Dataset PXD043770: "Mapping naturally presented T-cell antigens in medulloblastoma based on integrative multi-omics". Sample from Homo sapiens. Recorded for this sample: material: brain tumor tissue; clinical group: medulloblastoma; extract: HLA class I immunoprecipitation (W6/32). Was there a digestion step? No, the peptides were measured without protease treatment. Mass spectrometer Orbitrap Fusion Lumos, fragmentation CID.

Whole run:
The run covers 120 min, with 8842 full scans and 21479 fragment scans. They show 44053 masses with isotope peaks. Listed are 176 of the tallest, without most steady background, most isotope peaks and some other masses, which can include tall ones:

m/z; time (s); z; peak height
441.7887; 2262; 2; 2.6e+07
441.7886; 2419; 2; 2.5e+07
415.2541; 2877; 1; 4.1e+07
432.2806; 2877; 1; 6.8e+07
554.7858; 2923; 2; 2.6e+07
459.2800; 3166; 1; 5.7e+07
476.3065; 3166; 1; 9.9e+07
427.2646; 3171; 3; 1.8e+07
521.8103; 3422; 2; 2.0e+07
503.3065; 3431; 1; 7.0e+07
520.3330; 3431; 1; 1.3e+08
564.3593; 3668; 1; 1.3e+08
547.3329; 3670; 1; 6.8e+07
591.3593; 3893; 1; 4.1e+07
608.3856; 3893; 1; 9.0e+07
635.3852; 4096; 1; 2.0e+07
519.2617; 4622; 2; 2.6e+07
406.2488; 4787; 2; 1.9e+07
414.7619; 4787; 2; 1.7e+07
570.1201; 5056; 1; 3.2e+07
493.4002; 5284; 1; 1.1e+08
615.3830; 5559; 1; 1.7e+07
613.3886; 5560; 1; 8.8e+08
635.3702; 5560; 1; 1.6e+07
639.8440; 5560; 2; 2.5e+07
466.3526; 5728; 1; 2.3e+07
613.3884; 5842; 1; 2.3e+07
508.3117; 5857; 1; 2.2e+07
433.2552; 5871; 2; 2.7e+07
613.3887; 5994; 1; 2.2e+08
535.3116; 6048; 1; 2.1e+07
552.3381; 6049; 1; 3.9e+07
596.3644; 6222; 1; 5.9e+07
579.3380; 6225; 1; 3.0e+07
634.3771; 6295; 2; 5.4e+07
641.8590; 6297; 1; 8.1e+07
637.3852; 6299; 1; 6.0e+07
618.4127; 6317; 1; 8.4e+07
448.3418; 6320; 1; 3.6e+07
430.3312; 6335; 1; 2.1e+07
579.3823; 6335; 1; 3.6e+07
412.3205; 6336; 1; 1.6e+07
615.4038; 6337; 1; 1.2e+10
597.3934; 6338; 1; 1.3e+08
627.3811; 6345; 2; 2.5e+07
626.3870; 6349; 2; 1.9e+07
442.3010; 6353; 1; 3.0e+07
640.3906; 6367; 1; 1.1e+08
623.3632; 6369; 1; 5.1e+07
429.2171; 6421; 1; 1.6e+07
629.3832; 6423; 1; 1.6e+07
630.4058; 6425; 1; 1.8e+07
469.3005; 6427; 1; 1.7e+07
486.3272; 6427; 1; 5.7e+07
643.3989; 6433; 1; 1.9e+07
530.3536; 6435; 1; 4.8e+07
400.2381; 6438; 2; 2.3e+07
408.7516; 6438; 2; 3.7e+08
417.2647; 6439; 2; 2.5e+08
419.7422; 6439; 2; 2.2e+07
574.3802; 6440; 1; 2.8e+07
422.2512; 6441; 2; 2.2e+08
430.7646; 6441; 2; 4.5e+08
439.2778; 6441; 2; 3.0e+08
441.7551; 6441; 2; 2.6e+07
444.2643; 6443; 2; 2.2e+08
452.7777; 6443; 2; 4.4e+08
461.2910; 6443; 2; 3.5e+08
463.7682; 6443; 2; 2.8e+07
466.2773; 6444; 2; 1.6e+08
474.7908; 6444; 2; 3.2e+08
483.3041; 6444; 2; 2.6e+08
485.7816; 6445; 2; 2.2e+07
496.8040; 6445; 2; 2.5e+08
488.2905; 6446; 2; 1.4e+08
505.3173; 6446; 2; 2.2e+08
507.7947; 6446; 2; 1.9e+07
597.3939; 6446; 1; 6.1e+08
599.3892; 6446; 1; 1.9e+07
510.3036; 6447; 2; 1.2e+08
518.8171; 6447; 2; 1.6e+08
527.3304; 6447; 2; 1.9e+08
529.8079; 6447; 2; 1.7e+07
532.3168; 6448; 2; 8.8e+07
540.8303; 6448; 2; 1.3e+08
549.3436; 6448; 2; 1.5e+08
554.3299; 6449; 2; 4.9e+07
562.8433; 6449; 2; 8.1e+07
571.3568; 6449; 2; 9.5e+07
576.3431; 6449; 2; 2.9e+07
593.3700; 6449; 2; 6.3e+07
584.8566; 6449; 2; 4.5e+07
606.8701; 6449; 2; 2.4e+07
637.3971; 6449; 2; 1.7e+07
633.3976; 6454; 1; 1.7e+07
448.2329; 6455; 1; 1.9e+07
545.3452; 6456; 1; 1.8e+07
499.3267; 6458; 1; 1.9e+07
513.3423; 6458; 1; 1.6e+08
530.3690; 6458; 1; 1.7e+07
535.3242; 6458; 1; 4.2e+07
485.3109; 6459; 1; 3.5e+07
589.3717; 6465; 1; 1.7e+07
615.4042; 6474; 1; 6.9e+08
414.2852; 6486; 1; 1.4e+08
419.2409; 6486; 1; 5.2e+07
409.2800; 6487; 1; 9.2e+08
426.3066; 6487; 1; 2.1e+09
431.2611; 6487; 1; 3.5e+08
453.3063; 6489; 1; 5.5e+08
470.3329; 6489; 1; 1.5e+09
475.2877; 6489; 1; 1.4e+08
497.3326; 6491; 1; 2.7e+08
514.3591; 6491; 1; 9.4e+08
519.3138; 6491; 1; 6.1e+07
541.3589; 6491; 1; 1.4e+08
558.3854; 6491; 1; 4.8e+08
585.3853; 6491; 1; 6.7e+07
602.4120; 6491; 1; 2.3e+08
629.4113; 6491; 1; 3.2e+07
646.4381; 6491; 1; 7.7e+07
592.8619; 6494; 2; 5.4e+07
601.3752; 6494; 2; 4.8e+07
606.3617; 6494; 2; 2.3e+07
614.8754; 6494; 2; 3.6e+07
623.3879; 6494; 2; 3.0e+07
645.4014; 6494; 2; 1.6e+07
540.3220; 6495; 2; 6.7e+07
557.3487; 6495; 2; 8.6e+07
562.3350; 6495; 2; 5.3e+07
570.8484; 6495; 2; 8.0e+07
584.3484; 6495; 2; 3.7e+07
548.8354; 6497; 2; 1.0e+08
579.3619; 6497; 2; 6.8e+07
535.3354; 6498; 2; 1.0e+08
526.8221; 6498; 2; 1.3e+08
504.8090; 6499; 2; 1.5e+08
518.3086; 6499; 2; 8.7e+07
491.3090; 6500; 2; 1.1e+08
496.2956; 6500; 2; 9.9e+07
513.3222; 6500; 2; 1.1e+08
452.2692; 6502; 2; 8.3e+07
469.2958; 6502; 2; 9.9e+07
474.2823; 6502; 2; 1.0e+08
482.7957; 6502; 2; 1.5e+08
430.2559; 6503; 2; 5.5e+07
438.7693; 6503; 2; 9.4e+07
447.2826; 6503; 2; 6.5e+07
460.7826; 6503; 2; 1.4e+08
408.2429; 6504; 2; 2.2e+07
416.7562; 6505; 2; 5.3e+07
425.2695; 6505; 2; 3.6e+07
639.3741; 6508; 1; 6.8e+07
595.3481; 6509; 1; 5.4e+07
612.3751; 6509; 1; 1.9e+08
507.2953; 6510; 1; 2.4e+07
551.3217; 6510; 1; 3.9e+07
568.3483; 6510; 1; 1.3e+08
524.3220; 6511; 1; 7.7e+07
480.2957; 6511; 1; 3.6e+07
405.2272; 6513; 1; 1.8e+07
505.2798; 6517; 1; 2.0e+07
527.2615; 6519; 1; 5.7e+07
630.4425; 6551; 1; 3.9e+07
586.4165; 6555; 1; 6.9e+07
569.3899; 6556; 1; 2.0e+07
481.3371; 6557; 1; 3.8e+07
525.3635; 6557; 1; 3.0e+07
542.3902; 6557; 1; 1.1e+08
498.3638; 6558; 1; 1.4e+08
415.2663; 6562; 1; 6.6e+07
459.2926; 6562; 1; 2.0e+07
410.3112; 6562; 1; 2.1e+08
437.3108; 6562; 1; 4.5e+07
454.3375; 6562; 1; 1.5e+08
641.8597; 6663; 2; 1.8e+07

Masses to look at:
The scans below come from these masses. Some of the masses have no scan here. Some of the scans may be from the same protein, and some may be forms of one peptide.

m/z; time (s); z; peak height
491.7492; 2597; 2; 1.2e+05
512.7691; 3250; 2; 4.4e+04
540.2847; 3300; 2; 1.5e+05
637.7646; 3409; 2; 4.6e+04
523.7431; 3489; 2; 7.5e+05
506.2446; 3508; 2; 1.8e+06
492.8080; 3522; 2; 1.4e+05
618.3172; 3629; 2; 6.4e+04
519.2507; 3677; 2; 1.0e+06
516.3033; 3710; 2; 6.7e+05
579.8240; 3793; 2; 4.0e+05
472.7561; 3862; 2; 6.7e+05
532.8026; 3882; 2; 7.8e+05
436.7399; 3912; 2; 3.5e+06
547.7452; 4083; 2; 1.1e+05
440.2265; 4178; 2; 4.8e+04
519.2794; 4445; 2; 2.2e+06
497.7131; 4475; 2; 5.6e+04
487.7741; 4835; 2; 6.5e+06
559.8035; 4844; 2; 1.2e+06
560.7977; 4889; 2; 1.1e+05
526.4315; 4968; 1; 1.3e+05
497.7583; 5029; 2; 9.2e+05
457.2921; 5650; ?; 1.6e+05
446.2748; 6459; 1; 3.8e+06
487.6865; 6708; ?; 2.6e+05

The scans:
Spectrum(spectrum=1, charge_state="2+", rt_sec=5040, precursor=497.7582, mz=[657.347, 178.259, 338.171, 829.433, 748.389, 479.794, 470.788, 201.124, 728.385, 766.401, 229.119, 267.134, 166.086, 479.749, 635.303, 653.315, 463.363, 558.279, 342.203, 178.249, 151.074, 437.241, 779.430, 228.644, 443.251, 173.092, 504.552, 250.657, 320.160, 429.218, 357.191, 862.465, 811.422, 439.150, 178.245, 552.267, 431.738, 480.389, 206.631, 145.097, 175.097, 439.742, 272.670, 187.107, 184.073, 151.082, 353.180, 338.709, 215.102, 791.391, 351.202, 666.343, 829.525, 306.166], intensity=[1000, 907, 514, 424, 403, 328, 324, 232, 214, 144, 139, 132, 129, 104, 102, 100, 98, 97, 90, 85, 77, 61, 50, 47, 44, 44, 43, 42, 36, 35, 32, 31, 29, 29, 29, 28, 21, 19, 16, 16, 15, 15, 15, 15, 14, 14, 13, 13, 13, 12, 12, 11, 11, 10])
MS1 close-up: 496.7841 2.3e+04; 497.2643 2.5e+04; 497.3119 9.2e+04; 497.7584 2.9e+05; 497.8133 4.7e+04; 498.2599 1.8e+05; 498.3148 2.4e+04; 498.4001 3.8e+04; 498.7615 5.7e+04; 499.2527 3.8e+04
Proposed peptide: DIITDVATF 99%
Protein: Phosphoinositide 3-kinase regulatory subunit 4 (PIK3R4, Q99570)
Peak labels:
145.097: internal AT-CO
166.086: y1
173.092: internal AT
187.107: internal DV-CO
201.124: a2
215.102: internal DV
229.119: b2
267.134: y2
320.160: y3-H2O
338.171: y3
342.203: b3
437.241: y4
443.251: b4
552.267: y5
558.279: b5
635.303: y6-H2O
653.315: y6
657.347: b6
728.385: b7
748.389: y7-H2O
766.401: y7
811.422: b8-H2O
829.433: b8

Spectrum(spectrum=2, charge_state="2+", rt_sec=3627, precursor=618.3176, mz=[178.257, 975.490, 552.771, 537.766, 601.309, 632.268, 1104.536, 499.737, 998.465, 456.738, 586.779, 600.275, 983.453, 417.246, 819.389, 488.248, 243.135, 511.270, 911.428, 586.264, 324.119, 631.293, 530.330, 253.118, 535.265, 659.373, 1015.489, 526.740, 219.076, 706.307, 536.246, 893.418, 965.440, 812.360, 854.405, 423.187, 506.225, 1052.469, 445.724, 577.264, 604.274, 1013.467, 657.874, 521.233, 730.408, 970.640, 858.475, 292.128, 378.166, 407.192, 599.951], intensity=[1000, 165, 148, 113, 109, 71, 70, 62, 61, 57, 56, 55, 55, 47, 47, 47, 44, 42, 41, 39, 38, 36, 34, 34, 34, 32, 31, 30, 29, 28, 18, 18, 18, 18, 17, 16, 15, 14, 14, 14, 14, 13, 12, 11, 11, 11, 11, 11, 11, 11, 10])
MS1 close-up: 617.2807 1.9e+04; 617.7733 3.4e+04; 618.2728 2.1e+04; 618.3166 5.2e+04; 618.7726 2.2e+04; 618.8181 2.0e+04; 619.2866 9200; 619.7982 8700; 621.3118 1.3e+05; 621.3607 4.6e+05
Proposed peptide: DVYQAELREL 99%
Protein: Glial fibrillary acidic protein (GFAP, P14136)
Peak labels:
243.135: y2-H2O
378.166: b3
417.246: y3
488.248: b8^2
506.225: b4
511.270: y8^2
530.330: y4
552.771: b9^2
577.264: b5
659.373: y5
706.307: b6
730.408: y6
819.389: b7
858.475: y7
975.490: b8
1104.536: b9

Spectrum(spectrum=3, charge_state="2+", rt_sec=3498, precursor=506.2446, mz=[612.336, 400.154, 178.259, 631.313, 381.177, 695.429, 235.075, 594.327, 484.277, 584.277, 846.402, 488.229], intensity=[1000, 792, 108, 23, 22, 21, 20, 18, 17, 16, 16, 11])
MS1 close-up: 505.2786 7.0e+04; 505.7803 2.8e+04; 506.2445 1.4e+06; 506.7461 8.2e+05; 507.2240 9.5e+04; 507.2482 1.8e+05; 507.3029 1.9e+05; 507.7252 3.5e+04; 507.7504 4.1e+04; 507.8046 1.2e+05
Proposed peptide: EAVQAISM[+15.9949]F 90%
Protein: Heterogeneous nuclear ribonucleoprotein M (HNRNPM, P52272) (or a close relative)
Peak labels:
235.075: internal SM[+15.9949]
400.154: y3
584.277: y5
594.327: b6-H2O
612.336: b6
846.402: b8

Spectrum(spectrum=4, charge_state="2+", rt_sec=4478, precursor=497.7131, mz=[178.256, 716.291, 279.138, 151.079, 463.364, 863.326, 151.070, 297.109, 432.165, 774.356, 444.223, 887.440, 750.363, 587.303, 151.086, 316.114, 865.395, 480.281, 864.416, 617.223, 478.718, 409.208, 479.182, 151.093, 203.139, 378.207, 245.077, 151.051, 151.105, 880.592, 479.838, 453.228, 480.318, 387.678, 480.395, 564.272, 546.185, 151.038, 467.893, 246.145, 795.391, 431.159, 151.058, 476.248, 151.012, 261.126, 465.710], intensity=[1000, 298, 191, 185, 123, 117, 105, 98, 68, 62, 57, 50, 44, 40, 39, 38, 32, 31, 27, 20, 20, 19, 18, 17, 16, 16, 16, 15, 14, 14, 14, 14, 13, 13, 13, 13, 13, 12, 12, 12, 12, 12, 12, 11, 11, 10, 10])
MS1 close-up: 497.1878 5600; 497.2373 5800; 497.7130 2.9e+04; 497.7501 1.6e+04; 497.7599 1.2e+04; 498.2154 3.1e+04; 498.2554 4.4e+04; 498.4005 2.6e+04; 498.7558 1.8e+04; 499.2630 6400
Proposed peptide: DEWDAVM[+15.9949]L 99%
Protein: Pre-mRNA-processing factor 19 (PRPF19, Q9UMS4)
Peak labels:
245.077: b2
261.126: y2-H2O
279.138: y2
378.207: y3
431.159: b3
546.185: b4
564.272: y5
617.223: b5
716.291: b6
863.326: b7

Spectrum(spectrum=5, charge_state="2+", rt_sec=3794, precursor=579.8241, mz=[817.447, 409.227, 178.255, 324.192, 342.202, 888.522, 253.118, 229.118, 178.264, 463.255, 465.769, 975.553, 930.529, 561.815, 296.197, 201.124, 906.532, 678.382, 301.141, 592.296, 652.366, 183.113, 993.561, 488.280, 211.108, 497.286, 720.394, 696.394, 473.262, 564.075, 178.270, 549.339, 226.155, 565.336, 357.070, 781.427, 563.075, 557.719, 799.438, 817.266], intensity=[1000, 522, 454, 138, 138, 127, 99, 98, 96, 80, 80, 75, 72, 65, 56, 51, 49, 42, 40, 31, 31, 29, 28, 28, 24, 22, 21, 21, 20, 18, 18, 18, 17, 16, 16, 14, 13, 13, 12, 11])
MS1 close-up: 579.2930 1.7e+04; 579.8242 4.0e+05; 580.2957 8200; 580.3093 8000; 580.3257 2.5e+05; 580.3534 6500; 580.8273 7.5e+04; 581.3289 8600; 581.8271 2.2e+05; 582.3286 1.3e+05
Proposed peptide: EVIPKEPLSF 99%
Protein: Pleckstrin homology domain-containing family G member 1 (PLEKHG1, Q9ULL1)
Peak labels:
201.124: a2
211.108: b2-H2O
226.155: internal PK
229.118: b2
253.118: y2
324.192: b3-H2O
342.202: b3
409.227: y7^2
463.255: y4
465.769: y8^2
488.280: b9-H2O^2
497.286: b9^2
549.339: b5-H2O
565.336: internal PKEPL
592.296: y5
652.366: internal PKEPLS
678.382: b6-H2O
696.394: b6
720.394: y6
799.438: y7-H2O
817.447: y7
888.522: b8-H2O
906.532: b8
930.529: y8
975.553: b9-H2O
993.561: b9

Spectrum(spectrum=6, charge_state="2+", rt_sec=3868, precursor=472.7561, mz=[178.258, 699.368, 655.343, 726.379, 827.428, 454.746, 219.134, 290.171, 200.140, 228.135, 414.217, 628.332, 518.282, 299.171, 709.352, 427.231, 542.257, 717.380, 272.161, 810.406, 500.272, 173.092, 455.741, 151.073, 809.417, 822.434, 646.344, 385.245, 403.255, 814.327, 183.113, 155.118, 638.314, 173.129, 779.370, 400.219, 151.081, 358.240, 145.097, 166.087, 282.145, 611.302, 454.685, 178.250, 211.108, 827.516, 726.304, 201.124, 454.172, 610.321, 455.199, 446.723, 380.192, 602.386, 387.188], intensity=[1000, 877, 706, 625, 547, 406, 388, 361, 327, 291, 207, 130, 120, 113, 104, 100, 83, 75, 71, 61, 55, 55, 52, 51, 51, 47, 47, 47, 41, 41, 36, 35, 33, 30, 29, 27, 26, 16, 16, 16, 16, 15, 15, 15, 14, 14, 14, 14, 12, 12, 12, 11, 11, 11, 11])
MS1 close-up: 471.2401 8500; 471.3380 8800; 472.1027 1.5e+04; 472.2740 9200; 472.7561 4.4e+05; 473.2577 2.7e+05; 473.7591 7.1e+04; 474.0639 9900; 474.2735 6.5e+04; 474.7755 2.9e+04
Proposed peptide: NLAQDLATV 99%
Protein: Glial fibrillary acidic protein (GFAP, P14136)
Peak labels:
145.097: internal AT-CO
173.092: internal AT
200.140: a2
201.124: y2-H2O
211.108: b2-NH3
219.134: y2
228.135: b2
272.161: y3-H2O
282.145: b3-NH3
290.171: y3
299.171: b3
385.245: y4-H2O
403.255: y4
427.231: b4
500.272: y5-H2O
518.282: y5
542.257: b5
628.332: y6-H2O
638.314: b6-NH3
646.344: y6
655.343: b6
699.368: y7-H2O
709.352: b7-NH3
717.380: y7
726.379: b7
809.417: b8-H2O
810.406: b8-NH3
827.428: b8

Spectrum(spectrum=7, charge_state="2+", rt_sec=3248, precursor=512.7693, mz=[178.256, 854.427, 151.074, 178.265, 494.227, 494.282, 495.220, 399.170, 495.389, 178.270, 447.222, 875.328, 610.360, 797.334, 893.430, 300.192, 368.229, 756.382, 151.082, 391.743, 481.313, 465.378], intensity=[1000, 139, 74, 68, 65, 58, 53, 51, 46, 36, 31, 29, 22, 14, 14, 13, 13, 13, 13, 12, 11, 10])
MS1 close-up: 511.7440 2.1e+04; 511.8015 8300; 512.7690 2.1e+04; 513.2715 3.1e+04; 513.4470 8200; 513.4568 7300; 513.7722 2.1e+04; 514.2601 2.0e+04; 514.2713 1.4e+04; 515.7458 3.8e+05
Proposed peptide: VADEELVHL 90%
Protein: Vacuolar protein sorting-associated protein 51 homolog (VPS51, Q9UID3)
Peak labels:
368.229: y3
447.222: b8^2
481.313: y4
610.360: y5
756.382: b7
854.427: y7
893.430: b8

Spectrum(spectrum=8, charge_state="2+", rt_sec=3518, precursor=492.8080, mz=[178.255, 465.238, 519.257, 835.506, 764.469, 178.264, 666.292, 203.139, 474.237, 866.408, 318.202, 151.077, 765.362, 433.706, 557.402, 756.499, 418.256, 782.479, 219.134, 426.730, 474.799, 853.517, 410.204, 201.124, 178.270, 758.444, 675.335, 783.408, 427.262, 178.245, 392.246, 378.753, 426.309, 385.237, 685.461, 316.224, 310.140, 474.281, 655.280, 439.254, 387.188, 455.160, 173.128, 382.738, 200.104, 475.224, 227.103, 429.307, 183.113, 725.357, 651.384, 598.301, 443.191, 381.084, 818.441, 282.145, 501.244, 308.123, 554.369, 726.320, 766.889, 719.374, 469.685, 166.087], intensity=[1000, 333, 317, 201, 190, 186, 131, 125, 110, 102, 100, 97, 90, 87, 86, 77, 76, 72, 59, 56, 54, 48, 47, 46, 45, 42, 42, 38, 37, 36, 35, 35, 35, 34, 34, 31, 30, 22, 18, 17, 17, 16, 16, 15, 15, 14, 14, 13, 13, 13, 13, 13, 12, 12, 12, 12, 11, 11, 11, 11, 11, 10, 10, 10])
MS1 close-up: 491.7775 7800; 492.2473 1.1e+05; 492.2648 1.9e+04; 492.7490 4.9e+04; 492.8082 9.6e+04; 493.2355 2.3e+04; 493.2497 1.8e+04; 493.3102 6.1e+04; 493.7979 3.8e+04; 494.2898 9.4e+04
Proposed peptide: EVAQKLLAL 99%
Protein: Ubiquitin-associated domain-containing protein 1 (UBAC1, Q9BSL1)
Peak labels:
201.124: a2
203.139: y2
282.145: b3-H2O
316.224: y3
378.753: y7^2
382.738: b7-H2O^2
410.204: b4-H2O
418.256: b8-H2O^2
426.309: internal KLLA
427.262: b8^2
429.307: y4
557.402: y5
651.384: b6-H2O
685.461: y6
756.499: y7
764.469: b7-H2O
782.479: b7
835.506: b8-H2O
853.517: b8

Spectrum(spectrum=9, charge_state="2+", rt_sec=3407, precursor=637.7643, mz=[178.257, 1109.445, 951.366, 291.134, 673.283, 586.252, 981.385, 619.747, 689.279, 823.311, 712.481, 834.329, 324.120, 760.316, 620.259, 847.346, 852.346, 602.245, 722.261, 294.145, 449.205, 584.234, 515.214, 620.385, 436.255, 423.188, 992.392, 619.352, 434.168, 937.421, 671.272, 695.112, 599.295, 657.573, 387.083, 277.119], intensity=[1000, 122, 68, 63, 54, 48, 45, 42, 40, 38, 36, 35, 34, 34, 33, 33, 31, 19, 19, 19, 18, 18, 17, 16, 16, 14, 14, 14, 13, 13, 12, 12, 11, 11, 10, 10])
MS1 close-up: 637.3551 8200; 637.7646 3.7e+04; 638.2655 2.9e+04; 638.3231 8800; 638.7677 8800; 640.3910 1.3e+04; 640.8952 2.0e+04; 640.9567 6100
Proposed peptide: YTYSSSYEQF 99%
Protein: SRSF protein kinase 2 (SRPK2, P78362)
Peak labels:
277.119: y2-NH3
294.145: y2
423.188: y3
515.214: b4
584.234: b5-H2O
586.252: y4
602.245: b5
671.272: b6-H2O
673.283: y5
689.279: b6
760.316: y6
834.329: b7-H2O
847.346: y7
852.346: b7
981.385: b8
1109.445: b9

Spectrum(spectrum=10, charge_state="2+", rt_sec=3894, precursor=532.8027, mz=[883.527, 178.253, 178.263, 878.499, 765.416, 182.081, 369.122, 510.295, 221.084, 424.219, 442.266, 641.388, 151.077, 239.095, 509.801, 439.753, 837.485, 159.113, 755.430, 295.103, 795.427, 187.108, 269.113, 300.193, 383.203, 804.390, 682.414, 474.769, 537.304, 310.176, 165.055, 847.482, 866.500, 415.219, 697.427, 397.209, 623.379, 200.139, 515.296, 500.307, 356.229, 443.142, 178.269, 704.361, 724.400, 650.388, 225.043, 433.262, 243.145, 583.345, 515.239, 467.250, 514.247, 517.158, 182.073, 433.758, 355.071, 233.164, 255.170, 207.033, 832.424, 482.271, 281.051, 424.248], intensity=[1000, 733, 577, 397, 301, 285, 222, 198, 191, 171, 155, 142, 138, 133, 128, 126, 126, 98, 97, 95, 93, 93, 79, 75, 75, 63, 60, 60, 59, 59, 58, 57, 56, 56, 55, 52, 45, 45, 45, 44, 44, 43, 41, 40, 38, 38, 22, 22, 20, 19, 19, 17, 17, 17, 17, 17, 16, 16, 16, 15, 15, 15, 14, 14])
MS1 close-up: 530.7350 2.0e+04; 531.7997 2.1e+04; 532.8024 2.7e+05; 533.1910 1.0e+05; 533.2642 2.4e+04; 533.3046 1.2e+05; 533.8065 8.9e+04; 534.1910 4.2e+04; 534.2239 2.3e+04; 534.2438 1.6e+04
Proposed peptide: SVIDIINKY 99%
Protein: Inactive phospholipase C-like protein 2 (PLCL2, Q9UPR0)
Peak labels:
159.113: a2
182.081: y1
187.108: b2
243.145: internal NK
300.193: b3
310.176: y2
356.229: internal INK
397.209: b4-H2O
415.219: b4
424.219: y3
433.262: b8-H2O^2
433.758: b8-NH3^2
439.753: y7^2
442.266: b8^2
510.295: b5-H2O
537.304: y4
623.379: b6-H2O
641.388: b6
650.388: y5
755.430: b7
765.416: y6
866.500: b8-NH3
878.499: y7
883.527: b8

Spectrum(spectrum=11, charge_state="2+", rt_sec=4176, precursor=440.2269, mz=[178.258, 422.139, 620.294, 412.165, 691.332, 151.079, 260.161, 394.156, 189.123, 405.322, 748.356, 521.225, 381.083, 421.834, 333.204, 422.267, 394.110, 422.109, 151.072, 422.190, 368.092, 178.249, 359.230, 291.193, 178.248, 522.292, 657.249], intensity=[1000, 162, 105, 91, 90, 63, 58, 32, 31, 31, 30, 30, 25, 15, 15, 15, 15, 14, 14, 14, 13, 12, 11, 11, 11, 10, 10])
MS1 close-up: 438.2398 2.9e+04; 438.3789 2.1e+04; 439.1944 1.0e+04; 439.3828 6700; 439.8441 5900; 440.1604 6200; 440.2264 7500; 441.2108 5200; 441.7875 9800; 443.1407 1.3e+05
Proposed peptide: DEIYVAGL 98%
Protein: Heterogeneous nuclear ribonucleoprotein Q (SYNCRIP, O60506)
Peak labels:
189.123: y2
260.161: y3
359.230: y4
521.225: b4
522.292: y5
620.294: b5
691.332: b6
748.356: b7

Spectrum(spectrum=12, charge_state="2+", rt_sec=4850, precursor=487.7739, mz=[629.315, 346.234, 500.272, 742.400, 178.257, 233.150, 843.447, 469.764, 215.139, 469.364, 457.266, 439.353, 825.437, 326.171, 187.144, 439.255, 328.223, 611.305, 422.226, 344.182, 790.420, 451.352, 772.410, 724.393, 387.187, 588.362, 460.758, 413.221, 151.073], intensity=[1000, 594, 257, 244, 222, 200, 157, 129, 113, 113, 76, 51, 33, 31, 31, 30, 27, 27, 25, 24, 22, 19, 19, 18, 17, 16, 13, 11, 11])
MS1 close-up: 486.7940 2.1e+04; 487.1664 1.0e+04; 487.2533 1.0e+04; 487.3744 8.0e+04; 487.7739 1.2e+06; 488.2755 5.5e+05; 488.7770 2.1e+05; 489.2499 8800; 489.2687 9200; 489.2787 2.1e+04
Proposed peptide: ALSDLEITL 99%
Protein: Fermitin family homolog 2 (FERMT2, Q96AC1)
Peak labels:
215.139: y2-H2O
233.150: y2
326.171: internal EIT-H2O
328.223: y3-H2O
344.182: internal EIT
346.234: y3
387.187: b4
457.266: y4-H2O
500.272: b5
588.362: y5
611.305: b6-H2O
629.315: b6
724.393: b7-H2O
742.400: b7
772.410: y7-H2O
790.420: y7
825.437: b8-H2O
843.447: b8

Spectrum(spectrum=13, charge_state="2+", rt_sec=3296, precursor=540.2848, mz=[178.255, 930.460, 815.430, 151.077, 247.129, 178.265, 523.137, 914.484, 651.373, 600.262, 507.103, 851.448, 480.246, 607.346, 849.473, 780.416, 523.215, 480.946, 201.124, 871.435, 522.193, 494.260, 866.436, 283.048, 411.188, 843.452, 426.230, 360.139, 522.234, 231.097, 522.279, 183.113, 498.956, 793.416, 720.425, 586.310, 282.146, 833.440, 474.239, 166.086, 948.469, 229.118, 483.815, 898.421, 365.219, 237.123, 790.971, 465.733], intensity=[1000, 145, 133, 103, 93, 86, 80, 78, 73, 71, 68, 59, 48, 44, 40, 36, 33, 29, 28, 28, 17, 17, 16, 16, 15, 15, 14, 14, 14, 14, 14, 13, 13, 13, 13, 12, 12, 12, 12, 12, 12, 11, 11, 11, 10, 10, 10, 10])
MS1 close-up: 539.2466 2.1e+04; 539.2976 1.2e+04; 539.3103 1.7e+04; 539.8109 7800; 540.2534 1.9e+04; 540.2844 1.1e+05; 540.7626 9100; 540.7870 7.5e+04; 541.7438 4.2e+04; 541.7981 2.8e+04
Proposed peptide: TEEILEKAF 90%
Protein: Heterogeneous nuclear ribonucleoprotein Q (SYNCRIP, O60506)
Peak labels:
166.086: y1
231.097: b2
237.123: y2
360.139: b3
365.219: y3
494.260: y4
586.310: b5
607.346: y5
720.425: y6
843.452: b7
849.473: y7
914.484: b8

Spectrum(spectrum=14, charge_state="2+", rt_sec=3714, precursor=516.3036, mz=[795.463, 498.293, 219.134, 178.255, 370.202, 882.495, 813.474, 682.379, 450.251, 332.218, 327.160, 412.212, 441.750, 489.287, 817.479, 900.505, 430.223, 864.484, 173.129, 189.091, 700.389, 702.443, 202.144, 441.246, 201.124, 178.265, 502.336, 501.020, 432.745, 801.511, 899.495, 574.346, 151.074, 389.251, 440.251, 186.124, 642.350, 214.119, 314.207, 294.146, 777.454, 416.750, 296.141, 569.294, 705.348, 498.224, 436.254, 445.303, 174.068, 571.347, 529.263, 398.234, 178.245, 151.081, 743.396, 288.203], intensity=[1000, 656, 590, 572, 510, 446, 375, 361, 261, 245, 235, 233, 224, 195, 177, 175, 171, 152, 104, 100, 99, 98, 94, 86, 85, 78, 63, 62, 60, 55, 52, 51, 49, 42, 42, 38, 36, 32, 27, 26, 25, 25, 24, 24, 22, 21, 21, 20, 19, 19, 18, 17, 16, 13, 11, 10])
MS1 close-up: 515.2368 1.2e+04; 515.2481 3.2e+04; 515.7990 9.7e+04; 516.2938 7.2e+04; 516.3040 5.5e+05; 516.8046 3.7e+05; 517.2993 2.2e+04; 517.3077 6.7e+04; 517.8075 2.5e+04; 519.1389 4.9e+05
Proposed peptide: ETVKEILSI 99%
Protein: Zinc finger and BTB domain-containing protein 40 (ZBTB40, Q9NUA8)
Peak labels:
201.124: y2-H2O
219.134: y2
314.207: y3-H2O
332.218: y3
398.234: b7-H2O^2
440.251: b4-H2O
441.750: b8-H2O^2
445.303: y4
569.294: b5-H2O
574.346: y5
682.379: b6-H2O
700.389: b6
702.443: y6
795.463: b7-H2O
801.511: y7
813.474: b7
882.495: b8-H2O
900.505: b8

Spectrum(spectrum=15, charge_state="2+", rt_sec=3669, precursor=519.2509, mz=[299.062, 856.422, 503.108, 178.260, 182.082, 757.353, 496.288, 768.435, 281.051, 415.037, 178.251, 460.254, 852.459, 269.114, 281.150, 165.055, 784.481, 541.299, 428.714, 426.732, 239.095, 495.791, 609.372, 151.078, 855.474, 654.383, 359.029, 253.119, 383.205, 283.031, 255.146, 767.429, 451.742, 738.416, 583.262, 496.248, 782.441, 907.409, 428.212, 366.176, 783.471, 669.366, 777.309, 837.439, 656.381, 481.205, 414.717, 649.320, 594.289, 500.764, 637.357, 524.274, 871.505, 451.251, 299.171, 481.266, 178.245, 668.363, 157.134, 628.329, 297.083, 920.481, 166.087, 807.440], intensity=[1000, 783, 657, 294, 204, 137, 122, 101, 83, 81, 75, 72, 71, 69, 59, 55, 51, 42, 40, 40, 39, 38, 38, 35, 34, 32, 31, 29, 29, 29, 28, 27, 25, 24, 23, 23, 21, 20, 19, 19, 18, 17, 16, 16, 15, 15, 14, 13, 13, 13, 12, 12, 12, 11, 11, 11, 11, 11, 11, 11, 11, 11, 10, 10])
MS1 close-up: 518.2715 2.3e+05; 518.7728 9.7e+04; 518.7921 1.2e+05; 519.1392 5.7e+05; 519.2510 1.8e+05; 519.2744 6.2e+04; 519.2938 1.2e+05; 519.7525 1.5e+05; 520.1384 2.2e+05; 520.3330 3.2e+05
Proposed peptide: DDIHIYVY 98%
Protein: Spindlin-4 (SPIN4, Q56A73)
Peak labels:
182.082: y1
281.150: y2
366.176: internal DIH
428.714: b7^2
481.205: b4
594.289: b5
757.353: b6
807.440: y6
856.422: b7

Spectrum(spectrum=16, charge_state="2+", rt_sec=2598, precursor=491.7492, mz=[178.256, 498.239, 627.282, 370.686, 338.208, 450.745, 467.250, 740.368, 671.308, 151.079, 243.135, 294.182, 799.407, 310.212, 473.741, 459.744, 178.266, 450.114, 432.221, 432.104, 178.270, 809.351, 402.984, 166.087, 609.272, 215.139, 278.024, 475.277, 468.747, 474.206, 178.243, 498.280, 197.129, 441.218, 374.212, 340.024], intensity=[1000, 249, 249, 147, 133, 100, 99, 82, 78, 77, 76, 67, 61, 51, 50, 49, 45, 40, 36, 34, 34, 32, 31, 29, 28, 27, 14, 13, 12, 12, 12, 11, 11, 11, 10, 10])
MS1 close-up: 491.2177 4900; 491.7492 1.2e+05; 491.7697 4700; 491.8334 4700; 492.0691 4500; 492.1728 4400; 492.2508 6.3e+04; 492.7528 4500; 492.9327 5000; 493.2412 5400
Proposed peptide: EIIEGM[+15.9949]KF 99%
Protein: 60 kDa heat shock protein, mitochondrial (HSPD1, P10809)
Peak labels:
166.087: y1
215.139: a2
243.135: b2
294.182: y2
338.208: b3-H2O
370.686: y6^2
441.218: y3
467.250: b4-H2O
498.239: y4
609.272: y5-H2O
627.282: y5
671.308: b6-H2O
740.368: y6
799.407: b7-H2O

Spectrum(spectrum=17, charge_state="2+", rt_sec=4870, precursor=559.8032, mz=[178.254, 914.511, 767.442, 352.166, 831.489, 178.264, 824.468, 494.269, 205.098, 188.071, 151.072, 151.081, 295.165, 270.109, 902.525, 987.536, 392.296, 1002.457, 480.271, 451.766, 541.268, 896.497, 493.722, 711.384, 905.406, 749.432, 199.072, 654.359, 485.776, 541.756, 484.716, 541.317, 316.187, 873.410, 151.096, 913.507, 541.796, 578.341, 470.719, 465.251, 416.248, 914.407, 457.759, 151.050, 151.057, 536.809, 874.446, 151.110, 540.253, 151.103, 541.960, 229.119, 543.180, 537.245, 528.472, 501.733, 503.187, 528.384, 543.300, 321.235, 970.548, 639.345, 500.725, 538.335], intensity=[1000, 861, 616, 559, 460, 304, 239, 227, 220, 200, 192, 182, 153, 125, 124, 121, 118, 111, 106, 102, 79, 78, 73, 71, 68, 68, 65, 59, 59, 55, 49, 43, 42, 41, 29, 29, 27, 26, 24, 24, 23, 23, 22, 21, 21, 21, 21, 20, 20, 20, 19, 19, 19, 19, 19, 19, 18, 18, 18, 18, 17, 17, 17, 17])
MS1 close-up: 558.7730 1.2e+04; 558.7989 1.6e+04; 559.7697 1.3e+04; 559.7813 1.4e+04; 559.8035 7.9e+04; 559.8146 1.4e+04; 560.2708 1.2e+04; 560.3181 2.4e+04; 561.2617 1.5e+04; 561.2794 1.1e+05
Proposed peptide: DTAPRILFW 99%
Protein: V-type proton ATPase subunit S1 (ATP6AP1, Q15904)
Peak labels:
199.072: b2-H2O
205.098: y1
270.109: b3-H2O
352.166: y2
416.248: y6^2
451.766: y7^2
457.759: b8^2
465.251: y3
654.359: b6
749.432: b7-H2O
767.442: b7
831.489: y6
896.497: b8-H2O
902.525: y7
914.511: b8

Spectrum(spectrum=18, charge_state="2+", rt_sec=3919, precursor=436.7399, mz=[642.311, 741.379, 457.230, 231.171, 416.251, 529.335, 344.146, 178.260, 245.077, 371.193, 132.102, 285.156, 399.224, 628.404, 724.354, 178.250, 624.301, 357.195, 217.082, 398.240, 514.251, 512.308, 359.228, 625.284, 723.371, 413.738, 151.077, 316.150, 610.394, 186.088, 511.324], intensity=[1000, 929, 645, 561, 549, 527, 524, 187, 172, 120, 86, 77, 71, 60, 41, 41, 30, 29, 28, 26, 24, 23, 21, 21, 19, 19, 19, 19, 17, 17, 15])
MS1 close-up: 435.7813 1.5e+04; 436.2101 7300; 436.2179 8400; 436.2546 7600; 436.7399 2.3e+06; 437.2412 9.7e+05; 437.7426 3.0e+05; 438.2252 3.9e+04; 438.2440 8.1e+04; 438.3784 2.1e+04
Proposed peptide: DEVIGQVL 99%
Protein: V-type proton ATPase subunit S1 (ATP6AP1, Q15904)
Peak labels:
132.102: y1
186.088: internal GQ
217.082: a2
231.171: y2
245.077: b2
285.156: internal GQV
316.150: a3
344.146: b3
359.228: y3
398.240: y4-H2O
399.224: y4-NH3
416.251: y4
457.230: b4
512.308: y5-NH3
514.251: b5
529.335: y5
624.301: b6-H2O
625.284: b6-NH3
628.404: y6
642.311: b6
723.371: b7-H2O
724.354: b7-NH3
741.379: b7

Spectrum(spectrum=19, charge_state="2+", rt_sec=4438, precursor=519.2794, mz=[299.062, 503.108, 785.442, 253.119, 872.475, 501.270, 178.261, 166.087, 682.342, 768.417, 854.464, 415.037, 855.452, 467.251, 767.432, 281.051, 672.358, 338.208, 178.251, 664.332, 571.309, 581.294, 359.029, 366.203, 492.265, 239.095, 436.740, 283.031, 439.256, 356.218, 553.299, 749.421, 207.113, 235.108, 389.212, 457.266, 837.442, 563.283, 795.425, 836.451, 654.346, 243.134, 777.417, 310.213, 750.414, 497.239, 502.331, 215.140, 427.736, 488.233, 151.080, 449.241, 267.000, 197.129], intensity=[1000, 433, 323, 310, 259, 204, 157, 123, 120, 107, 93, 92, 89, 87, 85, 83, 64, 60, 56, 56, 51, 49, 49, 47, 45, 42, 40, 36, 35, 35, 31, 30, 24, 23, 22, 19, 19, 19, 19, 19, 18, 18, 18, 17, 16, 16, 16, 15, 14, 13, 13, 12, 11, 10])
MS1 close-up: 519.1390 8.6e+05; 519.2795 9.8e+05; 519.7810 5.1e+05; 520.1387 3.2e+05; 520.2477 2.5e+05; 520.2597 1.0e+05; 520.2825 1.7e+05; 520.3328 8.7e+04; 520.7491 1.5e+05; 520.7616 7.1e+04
Proposed peptide: EIITNTLSF 99%
Protein: Thromboxane-A synthase (TBXAS1, P24557)
Peak labels:
166.087: y1
215.140: a2
235.108: y2-H2O
243.134: b2
253.119: y2
338.208: b3-H2O
356.218: b3
366.203: y3
439.256: b4-H2O
449.241: y4-H2O
457.266: b4
467.251: y4
553.299: b5-H2O
563.283: y5-H2O
571.309: b5
581.294: y5
654.346: b6-H2O
664.332: y6-H2O
672.358: b6
682.342: y6
767.432: b7-H2O
768.417: b7-NH3
777.417: y7-H2O
785.442: b7
795.425: y7
854.464: b8-H2O
855.452: b8-NH3
872.475: b8

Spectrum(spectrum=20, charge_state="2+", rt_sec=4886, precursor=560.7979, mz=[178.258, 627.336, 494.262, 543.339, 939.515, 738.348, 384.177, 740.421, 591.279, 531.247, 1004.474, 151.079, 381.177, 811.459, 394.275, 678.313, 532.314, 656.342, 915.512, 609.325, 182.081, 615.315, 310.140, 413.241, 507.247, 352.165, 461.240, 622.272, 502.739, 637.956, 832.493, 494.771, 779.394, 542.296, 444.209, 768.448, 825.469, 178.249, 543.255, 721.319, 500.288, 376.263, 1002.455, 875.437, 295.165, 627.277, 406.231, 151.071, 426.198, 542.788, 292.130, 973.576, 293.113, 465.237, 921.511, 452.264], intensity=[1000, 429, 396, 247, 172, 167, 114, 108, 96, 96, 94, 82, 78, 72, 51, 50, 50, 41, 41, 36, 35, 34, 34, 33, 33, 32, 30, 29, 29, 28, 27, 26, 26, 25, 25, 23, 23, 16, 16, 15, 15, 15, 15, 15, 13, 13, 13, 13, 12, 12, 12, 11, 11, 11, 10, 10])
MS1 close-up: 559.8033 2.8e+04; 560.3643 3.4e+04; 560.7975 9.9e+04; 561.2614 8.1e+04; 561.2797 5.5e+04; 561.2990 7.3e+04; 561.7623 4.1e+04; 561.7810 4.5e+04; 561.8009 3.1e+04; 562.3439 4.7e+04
Proposed peptide: EVLDGLLAQY 99%
Protein: Insulin-like growth factor 2 mRNA-binding protein 2 (IGF2BP2, Q9Y6M1)
Peak labels:
182.081: y1
292.130: y2-H2O
293.113: y2-NH3
310.140: y2
381.177: y3
494.262: y4
609.325: b6-H2O
627.336: b6
740.421: b7
779.394: y7
811.459: b8
921.511: b9-H2O
939.515: b9
Looks chimeric with: TLWVDPYEV/2 at m/z 561.28, with b4 500.288, y4 507.247, b5 615.315, y5 622.272, b8 1004.474

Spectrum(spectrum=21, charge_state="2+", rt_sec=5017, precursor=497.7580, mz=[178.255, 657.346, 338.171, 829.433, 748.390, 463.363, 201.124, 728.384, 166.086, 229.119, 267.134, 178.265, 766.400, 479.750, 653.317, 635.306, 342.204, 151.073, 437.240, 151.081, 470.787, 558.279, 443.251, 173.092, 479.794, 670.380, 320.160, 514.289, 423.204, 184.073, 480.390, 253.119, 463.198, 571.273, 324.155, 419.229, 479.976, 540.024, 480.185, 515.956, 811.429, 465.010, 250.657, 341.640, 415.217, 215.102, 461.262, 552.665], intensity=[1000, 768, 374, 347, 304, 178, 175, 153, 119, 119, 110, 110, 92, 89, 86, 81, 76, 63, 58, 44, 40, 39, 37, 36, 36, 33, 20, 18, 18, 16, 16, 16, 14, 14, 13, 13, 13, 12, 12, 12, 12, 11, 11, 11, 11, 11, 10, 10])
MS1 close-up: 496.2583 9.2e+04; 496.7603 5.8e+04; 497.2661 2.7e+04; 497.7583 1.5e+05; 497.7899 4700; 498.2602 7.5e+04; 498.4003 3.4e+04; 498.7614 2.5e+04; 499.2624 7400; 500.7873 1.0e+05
Same precursor as scan 1 and at about the same time. The peaks in common include scan 1's b7, b8, y1, y2, y3, y4, y6 and y7.
Proposed peptide: DIITDVATF 99%
Protein: Phosphoinositide 3-kinase regulatory subunit 4 (PIK3R4, Q99570)
Peak labels:
166.086: y1
173.092: internal AT
201.124: a2
215.102: internal DV
229.119: b2
267.134: y2
320.160: y3-H2O
338.171: y3
342.204: b3
419.229: y4-H2O
437.240: y4
443.251: b4
558.279: b5
635.306: y6-H2O
653.317: y6
657.346: b6
728.384: b7
748.390: y7-H2O
766.400: y7
829.433: b8

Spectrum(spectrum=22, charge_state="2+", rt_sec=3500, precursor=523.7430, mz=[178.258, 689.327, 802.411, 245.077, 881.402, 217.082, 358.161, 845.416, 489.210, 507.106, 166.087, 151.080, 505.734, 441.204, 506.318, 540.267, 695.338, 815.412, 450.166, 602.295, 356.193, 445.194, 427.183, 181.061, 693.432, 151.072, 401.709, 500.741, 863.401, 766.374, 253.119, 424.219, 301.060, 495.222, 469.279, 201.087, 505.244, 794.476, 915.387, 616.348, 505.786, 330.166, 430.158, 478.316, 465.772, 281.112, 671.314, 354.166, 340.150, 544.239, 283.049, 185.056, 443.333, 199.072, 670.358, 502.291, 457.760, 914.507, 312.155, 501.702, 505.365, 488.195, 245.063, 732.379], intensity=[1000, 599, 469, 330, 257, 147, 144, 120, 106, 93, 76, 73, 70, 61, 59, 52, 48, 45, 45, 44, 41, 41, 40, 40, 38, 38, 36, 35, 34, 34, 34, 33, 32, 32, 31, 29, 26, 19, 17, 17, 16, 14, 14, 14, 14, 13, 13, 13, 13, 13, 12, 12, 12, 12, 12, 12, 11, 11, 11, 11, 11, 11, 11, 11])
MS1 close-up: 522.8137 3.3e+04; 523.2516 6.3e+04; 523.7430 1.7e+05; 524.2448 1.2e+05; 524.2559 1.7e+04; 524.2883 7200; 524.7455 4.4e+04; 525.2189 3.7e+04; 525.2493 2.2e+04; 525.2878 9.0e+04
Proposed peptide: DEISIHADF 99%
Protein: Thioredoxin-interacting protein (TXNIP, Q9H3M7)
Peak labels:
166.087: y1
217.082: a2
245.077: b2
281.112: y2
330.166: a3
340.150: b3-H2O
358.161: b3
401.709: y7^2
427.183: b4-H2O
441.204: b8^2
445.194: b4
489.210: y4
540.267: b5-H2O
602.295: y5
671.314: y6-H2O
689.327: y6
695.338: b6
766.374: b7
802.411: y7
881.402: b8

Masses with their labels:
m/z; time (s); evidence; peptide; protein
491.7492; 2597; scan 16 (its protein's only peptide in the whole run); EIIEGM[+15.9949]KF; HSPD1 (rests on one peptide)
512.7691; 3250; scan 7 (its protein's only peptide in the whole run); VADEELVHL; VPS51 (rests on one peptide)
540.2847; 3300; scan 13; TEEILEKAF; SYNCRIP
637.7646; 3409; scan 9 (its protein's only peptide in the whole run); YTYSSSYEQF; SRPK2 (rests on one peptide)
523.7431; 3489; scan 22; DEISIHADF; TXNIP
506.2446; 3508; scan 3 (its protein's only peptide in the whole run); EAVQAISM[+15.9949]F; HNRNPM (or a close relative) (rests on one peptide)
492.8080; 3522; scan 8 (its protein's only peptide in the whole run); EVAQKLLAL; UBAC1 (rests on one peptide)
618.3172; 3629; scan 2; DVYQAELREL; GFAP
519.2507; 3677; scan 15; DDIHIYVY; SPIN4
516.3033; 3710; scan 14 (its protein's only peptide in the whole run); ETVKEILSI; ZBTB40 (rests on one peptide)
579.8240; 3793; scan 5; EVIPKEPLSF; PLEKHG1
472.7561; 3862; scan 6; NLAQDLATV; GFAP
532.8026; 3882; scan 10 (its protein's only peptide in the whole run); SVIDIINKY; PLCL2 (rests on one peptide)
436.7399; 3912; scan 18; DEVIGQVL; ATP6AP1
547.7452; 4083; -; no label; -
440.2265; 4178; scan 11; DEIYVAGL; SYNCRIP
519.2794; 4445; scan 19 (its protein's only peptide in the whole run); EIITNTLSF; TBXAS1 (rests on one peptide)
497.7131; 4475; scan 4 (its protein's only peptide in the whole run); DEWDAVM[+15.9949]L; PRPF19 (rests on one peptide)
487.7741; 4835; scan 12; ALSDLEITL; FERMT2
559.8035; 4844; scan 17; DTAPRILFW; ATP6AP1
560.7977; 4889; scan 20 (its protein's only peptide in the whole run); EVLDGLLAQY; IGF2BP2 (rests on one peptide)
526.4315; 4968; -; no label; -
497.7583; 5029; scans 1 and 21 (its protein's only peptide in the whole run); DIITDVATF; PIK3R4 (rests on one peptide)
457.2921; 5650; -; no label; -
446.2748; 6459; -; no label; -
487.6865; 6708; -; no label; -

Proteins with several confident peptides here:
- Scans 2 and 6: 2 peptides of Glial fibrillary acidic protein (GFAP, P14136). These scans cover residues 114-123 and 143-151 of its 432 residues.
- Scans 11 and 13: 2 peptides of Heterogeneous nuclear ribonucleoprotein Q (SYNCRIP, O60506). These scans cover residues 44-51 and 350-358 of its 623 residues.
- Scans 17 and 18: 2 peptides of V-type proton ATPase subunit S1 (ATP6AP1, Q15904). These scans cover residues 200-207 and 262-270 of its 470 residues.